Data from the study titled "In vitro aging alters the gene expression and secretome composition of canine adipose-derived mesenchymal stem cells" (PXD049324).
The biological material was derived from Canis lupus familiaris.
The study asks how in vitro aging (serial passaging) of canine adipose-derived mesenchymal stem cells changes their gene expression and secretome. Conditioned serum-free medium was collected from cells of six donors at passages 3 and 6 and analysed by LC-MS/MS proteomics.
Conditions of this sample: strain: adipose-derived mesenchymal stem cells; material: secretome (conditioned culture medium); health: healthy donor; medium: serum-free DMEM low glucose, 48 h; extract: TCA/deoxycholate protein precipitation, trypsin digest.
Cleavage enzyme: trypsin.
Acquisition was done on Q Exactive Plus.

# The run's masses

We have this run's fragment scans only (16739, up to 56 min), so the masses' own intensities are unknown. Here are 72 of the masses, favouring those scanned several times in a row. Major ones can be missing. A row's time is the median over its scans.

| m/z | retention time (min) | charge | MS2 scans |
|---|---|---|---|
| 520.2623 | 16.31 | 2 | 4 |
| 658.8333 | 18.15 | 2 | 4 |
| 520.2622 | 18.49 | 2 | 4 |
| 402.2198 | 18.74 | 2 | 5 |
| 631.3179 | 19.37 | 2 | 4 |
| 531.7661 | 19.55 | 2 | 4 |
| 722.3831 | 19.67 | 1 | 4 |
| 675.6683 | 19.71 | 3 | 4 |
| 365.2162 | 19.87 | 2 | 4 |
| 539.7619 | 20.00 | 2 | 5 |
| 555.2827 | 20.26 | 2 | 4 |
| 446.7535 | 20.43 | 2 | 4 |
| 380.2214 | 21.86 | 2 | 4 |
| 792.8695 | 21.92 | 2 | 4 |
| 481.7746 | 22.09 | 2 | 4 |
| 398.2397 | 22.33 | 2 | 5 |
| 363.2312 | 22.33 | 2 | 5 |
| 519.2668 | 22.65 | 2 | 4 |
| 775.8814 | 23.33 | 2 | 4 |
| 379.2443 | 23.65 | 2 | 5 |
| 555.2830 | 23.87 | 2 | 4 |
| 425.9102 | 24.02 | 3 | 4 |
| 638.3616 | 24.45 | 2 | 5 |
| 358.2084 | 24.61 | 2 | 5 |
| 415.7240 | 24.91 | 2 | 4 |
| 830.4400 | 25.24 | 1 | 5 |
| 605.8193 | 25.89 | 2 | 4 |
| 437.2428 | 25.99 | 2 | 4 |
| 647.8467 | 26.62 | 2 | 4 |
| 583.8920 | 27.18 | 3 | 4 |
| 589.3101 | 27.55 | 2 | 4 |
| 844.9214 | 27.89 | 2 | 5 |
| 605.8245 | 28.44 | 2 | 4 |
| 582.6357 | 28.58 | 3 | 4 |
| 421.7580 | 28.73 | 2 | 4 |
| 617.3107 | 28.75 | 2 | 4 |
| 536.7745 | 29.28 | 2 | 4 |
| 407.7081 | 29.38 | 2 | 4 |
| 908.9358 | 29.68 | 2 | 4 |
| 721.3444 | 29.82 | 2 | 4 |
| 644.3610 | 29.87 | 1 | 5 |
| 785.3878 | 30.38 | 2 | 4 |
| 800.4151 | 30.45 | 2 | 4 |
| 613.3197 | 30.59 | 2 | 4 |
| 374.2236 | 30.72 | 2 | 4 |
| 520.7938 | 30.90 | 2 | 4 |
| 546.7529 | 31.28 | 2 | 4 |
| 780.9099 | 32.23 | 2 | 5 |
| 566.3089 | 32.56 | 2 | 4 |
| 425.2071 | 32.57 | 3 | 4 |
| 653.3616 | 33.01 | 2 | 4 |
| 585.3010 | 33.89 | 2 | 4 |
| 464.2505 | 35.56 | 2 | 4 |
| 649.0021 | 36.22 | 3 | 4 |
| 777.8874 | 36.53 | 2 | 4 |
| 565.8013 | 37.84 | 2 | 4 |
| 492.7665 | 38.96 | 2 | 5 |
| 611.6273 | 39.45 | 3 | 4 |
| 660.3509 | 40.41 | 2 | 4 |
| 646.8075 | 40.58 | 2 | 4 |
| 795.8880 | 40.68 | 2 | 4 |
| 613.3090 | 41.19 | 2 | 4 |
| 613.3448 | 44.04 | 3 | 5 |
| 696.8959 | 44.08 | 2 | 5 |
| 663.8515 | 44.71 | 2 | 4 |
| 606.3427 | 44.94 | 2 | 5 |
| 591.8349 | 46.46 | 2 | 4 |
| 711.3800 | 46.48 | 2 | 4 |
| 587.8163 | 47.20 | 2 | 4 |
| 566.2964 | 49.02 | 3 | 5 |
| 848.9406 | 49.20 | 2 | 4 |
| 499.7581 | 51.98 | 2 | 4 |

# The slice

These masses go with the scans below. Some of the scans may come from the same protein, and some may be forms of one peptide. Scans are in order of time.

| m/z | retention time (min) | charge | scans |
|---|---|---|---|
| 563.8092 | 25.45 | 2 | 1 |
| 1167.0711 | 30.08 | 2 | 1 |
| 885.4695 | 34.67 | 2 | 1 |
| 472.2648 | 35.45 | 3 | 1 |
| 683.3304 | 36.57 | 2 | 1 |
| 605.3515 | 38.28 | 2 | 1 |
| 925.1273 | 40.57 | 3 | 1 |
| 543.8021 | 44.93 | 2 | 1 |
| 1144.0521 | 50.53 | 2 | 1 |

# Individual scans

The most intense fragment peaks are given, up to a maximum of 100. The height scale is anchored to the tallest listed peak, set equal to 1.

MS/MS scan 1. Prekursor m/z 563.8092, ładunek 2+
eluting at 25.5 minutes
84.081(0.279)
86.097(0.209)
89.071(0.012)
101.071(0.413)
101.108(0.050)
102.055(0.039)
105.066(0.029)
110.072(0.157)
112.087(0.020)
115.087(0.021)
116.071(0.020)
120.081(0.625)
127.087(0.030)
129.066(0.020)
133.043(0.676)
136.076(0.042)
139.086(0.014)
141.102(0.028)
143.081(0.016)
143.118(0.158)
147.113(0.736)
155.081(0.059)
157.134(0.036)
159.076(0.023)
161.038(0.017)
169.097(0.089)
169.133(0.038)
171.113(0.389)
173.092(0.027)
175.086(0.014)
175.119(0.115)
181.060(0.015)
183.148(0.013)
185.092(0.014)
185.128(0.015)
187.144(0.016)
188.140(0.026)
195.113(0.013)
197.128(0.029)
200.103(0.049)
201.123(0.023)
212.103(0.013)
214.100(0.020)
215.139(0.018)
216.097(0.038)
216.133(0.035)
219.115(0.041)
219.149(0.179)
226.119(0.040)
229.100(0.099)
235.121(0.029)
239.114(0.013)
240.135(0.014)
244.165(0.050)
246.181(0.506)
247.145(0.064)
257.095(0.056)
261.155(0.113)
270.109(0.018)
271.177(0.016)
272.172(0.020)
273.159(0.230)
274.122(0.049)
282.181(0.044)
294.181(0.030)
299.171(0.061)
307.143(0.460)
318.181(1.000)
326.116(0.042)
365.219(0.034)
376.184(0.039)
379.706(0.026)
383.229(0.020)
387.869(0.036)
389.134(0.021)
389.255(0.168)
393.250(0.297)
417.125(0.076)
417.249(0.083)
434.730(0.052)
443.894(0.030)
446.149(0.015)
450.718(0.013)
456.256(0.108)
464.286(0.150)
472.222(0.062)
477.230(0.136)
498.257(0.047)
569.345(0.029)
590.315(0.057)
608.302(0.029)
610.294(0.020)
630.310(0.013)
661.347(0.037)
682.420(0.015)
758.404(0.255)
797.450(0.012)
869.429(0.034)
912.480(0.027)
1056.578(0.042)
Ions assigned: no ion series assigned
ID: no reliable match

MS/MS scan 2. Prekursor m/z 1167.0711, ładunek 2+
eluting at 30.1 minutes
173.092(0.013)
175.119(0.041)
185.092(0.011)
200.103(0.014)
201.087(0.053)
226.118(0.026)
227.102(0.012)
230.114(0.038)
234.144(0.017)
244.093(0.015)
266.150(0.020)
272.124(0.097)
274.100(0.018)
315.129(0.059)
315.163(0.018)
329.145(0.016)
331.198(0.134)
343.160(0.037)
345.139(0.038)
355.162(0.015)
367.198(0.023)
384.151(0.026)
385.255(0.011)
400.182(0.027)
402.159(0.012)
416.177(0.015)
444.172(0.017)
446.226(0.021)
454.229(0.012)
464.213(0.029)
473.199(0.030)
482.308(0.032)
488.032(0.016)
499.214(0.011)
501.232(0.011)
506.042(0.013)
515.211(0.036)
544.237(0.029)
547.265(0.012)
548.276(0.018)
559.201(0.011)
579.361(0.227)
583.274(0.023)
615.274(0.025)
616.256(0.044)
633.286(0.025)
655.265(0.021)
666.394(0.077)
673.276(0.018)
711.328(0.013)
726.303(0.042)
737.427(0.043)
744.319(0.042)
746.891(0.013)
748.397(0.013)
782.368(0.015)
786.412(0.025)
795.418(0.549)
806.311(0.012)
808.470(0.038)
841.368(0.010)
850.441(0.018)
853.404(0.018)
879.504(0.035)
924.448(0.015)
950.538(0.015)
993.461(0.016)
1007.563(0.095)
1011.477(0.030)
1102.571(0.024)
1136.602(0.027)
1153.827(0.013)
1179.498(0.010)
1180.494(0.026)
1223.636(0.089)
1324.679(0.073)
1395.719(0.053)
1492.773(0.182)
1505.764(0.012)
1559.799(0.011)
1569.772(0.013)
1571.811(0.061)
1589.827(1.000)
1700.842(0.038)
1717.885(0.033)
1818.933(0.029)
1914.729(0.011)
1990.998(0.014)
Ions assigned: 175.119 [y1 +R], 385.255 [y3 +PL], 482.308 [y4 +P], 579.361 [y5 +P], 666.394 [y6 +S], 737.427 [y7 +A], 808.470 [y8 +A], 879.504 [y9 +A], 950.538 [y10 +A], 1007.563 [y11 +G], 1136.602 [y12 +E], 1223.636 [y13 +S], 1324.679 [y14 +T], 1395.719 [y15 +A], 1492.773 [y16 +P], 746.891 [y16^2], 1589.827 [y17 +P], 795.418 [y17^2], 1717.885 [y18 +Q], 1818.933 [y19 +T], 1990.998 [y21 +GD], 201.087 [b2 +AE], 272.124 [b3 +A], 343.160 [b4 +A], 400.182 [b5 +G], 515.211 [b6 +D], 616.256 [b7 +T], 744.319 [b8 +Q], 841.368 [b9 +P], 1571.811 [y17-H2O], 786.412 [y17-H2O^2], 850.441 [y18-H2O^2], 726.303 [b8-H2O], 173.092 [a2], 315.163 [a4], 185.092 [int SP], 200.103 [int AAG], 226.118 [int QP], 230.114 [int TQ], 244.093 [int AGD], 266.150 [int PPA], 315.129 [int AAGD], 329.145 [int EAAG], 345.139 [int DTQ], 367.198 [int PPAT], 402.159 [int GDTQ], 454.229 [int PPATS], 583.274 [int PPATSE]
ID: AEAAGDTQPPATSEGAAAASPPPLR
Confidence: very high
Could also be: none

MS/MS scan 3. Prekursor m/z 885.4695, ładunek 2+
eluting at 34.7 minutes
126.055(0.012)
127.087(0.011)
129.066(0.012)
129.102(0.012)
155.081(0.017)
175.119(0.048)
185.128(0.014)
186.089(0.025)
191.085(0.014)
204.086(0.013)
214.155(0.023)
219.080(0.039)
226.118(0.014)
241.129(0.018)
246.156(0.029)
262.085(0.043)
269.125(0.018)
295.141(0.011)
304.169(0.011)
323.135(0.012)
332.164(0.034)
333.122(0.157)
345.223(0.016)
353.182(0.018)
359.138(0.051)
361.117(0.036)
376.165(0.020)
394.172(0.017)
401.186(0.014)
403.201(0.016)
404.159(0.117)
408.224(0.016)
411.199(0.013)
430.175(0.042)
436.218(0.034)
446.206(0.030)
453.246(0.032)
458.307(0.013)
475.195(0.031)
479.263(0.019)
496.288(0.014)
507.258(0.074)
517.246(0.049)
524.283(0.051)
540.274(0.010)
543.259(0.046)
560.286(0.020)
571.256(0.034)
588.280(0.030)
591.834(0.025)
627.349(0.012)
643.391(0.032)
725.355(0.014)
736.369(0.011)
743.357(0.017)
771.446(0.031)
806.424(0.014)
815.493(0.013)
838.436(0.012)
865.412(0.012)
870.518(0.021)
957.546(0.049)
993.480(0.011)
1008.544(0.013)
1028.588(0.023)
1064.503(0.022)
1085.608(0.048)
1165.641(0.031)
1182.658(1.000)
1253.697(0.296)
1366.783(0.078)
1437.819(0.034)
Ions assigned: 175.119 [y1 +R], 246.156 [y2 +A], 345.223 [y3 +V], 458.307 [y4 +L], 643.391 [y6 +GQ], 771.446 [y7 +Q], 870.518 [y8 +V], 957.546 [y9 +S], 1028.588 [y10 +A], 1085.608 [y11 +G], 1182.658 [y12 +P], 591.834 [y12^2], 1253.697 [y13 +A], 627.349 [y13^2], 1366.783 [y14 +L], 1437.819 [y15 +A], 186.089 [b2 +AN], 333.122 [b3 +M[Oxidation]], 404.159 [b4 +A], 517.246 [b5 +L], 588.280 [b6 +A], 1165.641 [y12-NH3], 269.125 [b3-CH4SO], 453.246 [b5-CH4SO], 524.283 [b6-CH4SO], 571.256 [b6-NH3], 376.165 [a4], 560.286 [a6], 127.087 [int PG-CO], 129.066 [int GA], 155.081 [int PG], 185.128 [int AL], 191.085 [int M[Oxidation]A-CO], 219.080 [int M[Oxidation]A], 226.118 [int APG], 262.085 [int NM[Oxidation]], 332.164 [int M[Oxidation]AL], 403.201 [int M[Oxidation]ALA], 446.206 [int NM[Oxidation]AL], 540.274 [int PGASVQ]
ID: ANM[Oxidation]ALAPGASVQGQLVAR
Confidence: very high
Could also be: none

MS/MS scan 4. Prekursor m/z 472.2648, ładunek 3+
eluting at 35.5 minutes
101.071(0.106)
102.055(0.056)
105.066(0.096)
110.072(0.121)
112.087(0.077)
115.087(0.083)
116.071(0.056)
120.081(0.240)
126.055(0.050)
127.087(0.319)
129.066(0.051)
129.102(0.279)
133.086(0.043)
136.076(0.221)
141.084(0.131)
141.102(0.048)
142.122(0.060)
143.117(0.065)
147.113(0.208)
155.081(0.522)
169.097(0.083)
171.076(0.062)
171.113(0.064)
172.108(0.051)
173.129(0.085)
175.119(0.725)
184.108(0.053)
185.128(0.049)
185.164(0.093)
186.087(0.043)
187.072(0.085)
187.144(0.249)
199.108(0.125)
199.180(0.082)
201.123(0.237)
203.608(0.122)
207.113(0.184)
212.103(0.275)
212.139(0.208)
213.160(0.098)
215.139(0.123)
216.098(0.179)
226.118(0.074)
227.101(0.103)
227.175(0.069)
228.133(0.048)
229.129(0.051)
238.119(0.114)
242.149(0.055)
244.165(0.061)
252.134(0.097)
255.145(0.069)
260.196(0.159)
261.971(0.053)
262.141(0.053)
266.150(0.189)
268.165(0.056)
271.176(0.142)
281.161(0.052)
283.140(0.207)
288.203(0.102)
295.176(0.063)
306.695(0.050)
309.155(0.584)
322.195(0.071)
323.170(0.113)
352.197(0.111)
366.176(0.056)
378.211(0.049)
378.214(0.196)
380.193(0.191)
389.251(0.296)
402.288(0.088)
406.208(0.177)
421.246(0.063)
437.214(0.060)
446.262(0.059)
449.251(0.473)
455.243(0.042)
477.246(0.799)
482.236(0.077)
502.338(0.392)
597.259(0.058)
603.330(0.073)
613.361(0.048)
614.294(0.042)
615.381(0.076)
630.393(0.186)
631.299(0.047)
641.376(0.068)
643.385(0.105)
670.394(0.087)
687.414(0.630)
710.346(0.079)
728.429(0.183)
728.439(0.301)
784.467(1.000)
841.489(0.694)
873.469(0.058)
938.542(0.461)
Ions assigned: 175.119 [y1 +R], 288.203 [y2 +L], 389.251 [y3 +T], 502.338 [y4 +L], 630.393 [y5 +Q], 687.414 [y6 +G], 784.467 [y7 +P], 841.489 [y8 +G], 421.246 [y8^2], 938.542 [y9 +P], 155.081 [b2 +PG], 212.103 [b3 +G], 309.155 [b4 +P], 406.208 [b5 +P], 477.246 [b6 +A], 271.176 [y2-NH3], 613.361 [y5-NH3], 306.695 [y5-H2O^2], 670.394 [y6-NH3], 127.087 [a2], 184.108 [a3], 281.161 [a4], 378.214 [a5], 449.251 [a6], 141.102 [int PA-CO], 169.097 [int PA], 186.087 [int GQ], 187.144 [int LT-CO], 215.139 [int LT], 226.118 [int APG], 242.149 [int QL], 252.134 [int GPP], 266.150 [int PPA], 283.140 [int PGQ], 323.170 [int GPPA], 437.214 [int PGPGQ], 101.071 [immonium Q], 112.087 [immonium R-NH3]
ID: PGGPPAPGPGQLTLR
Confidence: very high
Could also be: none

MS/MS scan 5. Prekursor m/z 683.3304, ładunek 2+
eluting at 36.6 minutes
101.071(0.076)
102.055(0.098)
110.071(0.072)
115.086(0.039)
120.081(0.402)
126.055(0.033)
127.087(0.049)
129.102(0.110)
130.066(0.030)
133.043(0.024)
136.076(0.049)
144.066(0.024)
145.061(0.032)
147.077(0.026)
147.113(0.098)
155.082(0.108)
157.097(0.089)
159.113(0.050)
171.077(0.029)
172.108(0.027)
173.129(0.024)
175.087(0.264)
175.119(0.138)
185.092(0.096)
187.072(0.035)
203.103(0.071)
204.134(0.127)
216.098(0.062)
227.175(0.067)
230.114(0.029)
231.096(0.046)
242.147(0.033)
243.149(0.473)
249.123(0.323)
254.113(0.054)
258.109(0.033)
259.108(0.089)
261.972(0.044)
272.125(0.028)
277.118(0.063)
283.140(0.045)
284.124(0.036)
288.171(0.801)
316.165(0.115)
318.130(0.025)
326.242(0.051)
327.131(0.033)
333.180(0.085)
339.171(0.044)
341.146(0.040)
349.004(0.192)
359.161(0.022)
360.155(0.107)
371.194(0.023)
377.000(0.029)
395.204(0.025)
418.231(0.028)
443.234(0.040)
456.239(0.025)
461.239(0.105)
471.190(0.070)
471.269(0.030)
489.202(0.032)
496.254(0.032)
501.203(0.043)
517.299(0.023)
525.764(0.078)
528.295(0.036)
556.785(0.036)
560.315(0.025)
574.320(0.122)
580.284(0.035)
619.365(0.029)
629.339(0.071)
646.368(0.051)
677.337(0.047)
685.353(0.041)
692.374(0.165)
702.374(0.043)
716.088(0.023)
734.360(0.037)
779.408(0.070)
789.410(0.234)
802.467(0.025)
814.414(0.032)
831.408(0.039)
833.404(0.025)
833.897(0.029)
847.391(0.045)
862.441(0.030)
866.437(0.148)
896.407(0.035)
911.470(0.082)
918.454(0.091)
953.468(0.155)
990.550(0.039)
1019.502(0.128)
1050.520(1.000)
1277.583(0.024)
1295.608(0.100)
Ions assigned: no ion series assigned
ID: unknown

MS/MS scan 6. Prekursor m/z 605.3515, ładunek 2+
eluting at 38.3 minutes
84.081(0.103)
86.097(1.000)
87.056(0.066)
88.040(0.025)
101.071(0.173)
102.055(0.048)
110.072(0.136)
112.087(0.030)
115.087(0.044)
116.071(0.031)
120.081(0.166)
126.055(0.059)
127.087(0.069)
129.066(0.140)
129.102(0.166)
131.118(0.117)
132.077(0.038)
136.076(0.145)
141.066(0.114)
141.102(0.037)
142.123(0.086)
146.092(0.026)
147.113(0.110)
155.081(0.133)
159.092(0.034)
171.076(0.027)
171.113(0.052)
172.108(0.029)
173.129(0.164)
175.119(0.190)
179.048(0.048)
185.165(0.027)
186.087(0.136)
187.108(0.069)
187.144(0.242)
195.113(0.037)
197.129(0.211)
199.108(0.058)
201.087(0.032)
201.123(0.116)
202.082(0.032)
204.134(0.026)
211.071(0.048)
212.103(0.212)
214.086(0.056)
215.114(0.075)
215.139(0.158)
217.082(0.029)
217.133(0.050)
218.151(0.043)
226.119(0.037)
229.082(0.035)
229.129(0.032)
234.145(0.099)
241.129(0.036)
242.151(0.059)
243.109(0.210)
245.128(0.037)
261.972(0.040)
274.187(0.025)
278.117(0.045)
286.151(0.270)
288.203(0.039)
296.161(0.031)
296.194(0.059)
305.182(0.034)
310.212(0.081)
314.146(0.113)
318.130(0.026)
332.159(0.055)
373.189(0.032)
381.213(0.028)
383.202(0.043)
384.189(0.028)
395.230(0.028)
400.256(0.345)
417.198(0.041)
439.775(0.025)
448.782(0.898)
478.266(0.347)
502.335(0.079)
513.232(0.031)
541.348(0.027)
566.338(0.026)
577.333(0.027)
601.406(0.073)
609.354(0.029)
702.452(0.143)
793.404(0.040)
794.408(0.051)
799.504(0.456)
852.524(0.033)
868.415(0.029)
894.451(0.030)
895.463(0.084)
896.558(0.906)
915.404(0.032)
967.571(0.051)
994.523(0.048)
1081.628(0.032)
Ions assigned: 175.119 [y1 +R], 288.203 [y2 +L], 502.335 [y4 +TL], 601.406 [y5 +V], 702.452 [y6 +T], 799.504 [y7 +P], 400.256 [y7^2], 896.558 [y8 +P], 448.782 [y8^2], 1081.628 [y11 +GGA], 129.066 [b2 +GA], 186.087 [b3 +G], 243.109 [b4 +G], 314.146 [b5 +A], 439.775 [y8-H2O^2], 101.071 [a2], 215.114 [a4], 286.151 [a5], 171.113 [int PT-CO], 173.129 [int TV-CO], 195.113 [int PP], 199.108 [int PT], 201.123 [int TV], 226.119 [int GAP], 296.161 [int PPT], 395.230 [int PPTV], 86.097 [immonium L/I], 112.087 [immonium R-NH3]
ID: GAGGAPPTVTLLR
Confidence: very high
Could also be: none
Likely co-fragmented peptide: ITVTSEVPFSK, charge 2, m/z 604.33; its peaks: 147.113 [y1], 215.139 [b2], 234.145 [y2], 381.213 [y3], 478.266 [y4], 577.333 [y5], 793.404 [y7]

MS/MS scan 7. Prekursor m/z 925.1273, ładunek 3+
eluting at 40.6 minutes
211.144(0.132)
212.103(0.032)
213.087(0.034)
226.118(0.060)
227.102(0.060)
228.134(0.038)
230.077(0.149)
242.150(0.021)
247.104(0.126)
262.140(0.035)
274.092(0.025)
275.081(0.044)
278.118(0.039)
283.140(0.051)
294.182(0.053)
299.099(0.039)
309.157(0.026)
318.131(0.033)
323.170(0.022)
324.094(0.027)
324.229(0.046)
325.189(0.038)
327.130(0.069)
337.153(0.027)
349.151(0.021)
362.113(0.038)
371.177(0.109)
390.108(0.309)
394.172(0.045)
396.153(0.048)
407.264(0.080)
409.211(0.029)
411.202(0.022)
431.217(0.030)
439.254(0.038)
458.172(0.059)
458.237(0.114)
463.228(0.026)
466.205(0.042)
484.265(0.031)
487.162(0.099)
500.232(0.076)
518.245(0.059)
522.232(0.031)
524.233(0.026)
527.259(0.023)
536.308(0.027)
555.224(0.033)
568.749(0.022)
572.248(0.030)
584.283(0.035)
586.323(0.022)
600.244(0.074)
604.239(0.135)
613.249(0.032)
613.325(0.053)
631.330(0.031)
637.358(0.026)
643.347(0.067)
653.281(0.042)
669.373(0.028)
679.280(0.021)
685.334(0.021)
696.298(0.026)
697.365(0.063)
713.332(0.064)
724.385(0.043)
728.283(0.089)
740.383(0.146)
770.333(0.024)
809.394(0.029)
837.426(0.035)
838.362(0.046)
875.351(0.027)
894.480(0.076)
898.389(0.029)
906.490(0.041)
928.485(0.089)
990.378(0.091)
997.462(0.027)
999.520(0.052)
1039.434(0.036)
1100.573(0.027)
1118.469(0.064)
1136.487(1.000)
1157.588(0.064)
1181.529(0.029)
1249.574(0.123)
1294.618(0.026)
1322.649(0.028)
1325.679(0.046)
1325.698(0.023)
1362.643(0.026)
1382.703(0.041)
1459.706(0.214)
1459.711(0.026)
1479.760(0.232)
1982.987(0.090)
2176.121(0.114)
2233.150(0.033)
Ions assigned: no ion series assigned
ID: unknown

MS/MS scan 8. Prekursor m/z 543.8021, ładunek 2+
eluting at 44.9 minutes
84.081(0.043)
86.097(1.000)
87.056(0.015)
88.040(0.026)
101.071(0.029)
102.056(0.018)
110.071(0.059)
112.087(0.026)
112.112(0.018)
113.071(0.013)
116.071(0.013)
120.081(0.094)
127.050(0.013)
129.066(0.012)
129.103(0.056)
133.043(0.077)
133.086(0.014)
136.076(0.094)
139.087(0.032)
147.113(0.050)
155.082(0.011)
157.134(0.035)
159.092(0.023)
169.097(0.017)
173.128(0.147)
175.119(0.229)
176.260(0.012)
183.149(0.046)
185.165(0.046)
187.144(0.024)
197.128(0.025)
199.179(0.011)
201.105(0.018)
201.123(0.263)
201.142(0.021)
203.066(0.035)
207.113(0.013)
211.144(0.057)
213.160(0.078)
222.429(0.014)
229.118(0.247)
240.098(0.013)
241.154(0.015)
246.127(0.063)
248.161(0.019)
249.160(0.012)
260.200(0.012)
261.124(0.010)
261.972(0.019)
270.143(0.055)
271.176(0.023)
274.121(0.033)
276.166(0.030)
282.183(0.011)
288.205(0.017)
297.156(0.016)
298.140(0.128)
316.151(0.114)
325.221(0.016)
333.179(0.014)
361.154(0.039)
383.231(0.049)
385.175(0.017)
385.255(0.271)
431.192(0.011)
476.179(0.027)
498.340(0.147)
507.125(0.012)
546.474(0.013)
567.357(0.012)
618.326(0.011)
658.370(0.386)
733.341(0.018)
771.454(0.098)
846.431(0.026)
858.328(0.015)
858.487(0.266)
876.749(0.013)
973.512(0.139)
Ions assigned: 175.119 [y1 +R], 288.205 [y2 +L], 385.255 [y3 +P], 498.340 [y4 +I], 658.370 [y5 +C[Carbamidomethyl]], 771.454 [y6 +L], 858.487 [y7 +S], 973.512 [y8 +D], 229.118 [b2 +LD], 316.151 [b3 +S], 271.176 [y2-NH3], 298.140 [b3-H2O], 201.123 [a2], 183.149 [int IP-CO], 203.066 [int DS], 211.144 [int IP], 246.127 [int LC[Carbamidomethyl]-CO], 274.121 [int LC[Carbamidomethyl]], 361.154 [int SLC[Carbamidomethyl]], 476.179 [int DSLC[Carbamidomethyl]], 86.097 [immonium L/I], 88.040 [immonium D], 112.087 [immonium R-NH3], 133.043 [immonium C(cam)]
ID: LDSLC[Carbamidomethyl]IPLR
Confidence: very high
Could also be: none

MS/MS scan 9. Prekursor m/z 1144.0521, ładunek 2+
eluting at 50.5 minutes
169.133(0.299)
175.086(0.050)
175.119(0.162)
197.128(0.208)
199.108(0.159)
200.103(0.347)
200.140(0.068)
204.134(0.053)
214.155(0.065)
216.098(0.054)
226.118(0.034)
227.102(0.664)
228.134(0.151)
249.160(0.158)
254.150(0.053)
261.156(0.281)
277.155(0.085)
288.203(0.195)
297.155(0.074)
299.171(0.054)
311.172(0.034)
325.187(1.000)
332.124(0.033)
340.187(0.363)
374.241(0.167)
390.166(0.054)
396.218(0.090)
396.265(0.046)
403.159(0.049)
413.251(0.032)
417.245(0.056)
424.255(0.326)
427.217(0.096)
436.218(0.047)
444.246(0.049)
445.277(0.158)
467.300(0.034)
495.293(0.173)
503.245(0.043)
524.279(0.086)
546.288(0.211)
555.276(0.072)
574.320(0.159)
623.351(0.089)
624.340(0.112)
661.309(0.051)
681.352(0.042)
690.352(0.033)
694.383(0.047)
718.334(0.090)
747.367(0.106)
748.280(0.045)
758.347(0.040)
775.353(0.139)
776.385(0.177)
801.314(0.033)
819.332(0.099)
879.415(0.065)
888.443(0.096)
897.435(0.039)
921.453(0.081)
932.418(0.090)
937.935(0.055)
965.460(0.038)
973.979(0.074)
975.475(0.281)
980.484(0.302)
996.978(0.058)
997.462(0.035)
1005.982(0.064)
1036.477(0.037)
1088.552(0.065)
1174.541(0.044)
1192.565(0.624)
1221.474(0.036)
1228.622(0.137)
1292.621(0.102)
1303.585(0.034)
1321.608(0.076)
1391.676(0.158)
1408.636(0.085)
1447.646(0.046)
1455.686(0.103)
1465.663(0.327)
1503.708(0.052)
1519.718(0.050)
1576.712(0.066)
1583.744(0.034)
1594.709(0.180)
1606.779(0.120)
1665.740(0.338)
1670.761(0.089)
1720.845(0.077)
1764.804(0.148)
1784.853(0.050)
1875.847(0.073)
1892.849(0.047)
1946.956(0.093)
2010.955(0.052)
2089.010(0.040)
Ions assigned: 175.119 [y1 +R], 288.203 [y2 +I], 417.245 [y3 +E], 546.288 [y4 +E], 661.309 [y5 +D], 775.353 [y6 +N], 888.443 [y7 +L], 975.475 [y8 +S], 1088.552 [y9 +L], 1292.621 [y11 +M[Oxidation]G], 1455.686 [y12 +Y], 1583.744 [y13 +Q], 1670.761 [y14 +S], 277.155 [b2 +LY], 503.245 [b4 +PE], 758.347 [y6-NH3], 1228.622 [y11-CH4SO], 1391.676 [y12-CH4SO], 1606.779 [y14-CH4SO], 996.978 [y17-NH3^2], 249.160 [a2]
ID: LYPELSQYM[Oxidation]GLSLNDEEIR with an M+1 precursor
Confidence: very high
Could also be: none

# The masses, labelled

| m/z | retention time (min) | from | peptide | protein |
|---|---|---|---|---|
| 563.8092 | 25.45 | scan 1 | unknown | - |
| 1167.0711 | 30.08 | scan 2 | AEAAGDTQPPATSEGAAAASPPPLR | VAT1 |
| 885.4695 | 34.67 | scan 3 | ANM[Oxidation]ALAPGASVQGQLVAR | Syndecan binding protein (A0A8C0NXG4) |
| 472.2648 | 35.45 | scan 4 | PGGPPAPGPGQLTLR | VAT1 |
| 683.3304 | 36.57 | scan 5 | unknown | - |
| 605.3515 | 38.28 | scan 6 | GAGGAPPTVTLLR | LRP1 |
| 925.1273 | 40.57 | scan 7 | unknown | - |
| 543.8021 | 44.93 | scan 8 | LDSLC[Carbamidomethyl]IPLR | LRP1 |
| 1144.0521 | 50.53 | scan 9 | LYPELSQYM[Oxidation]GLSLNDEEIR with an M+1 precursor | Syndecan binding protein (A0A8C0NXG4) |

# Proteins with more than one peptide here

- Scans 2 and 4: 2 peptides of Synaptic vesicle membrane protein VAT-1 homolog (VAT1, A0A8C0LX65). These scans cover residues 32-56 and 75-89 of its 400 residues.
- Scans 3 and 9: 2 peptides of Syndecan binding protein (LOC119877302, A0A8C0NXG4). These scans cover residues 49-85 of its 298 residues.
- Scans 6 and 8: 2 peptides of Prolow-density lipoprotein receptor-related protein 1 (LRP1, A0A8C0S9N5). These scans cover residues 771-783 and 1071-1079 of its 4545 residues.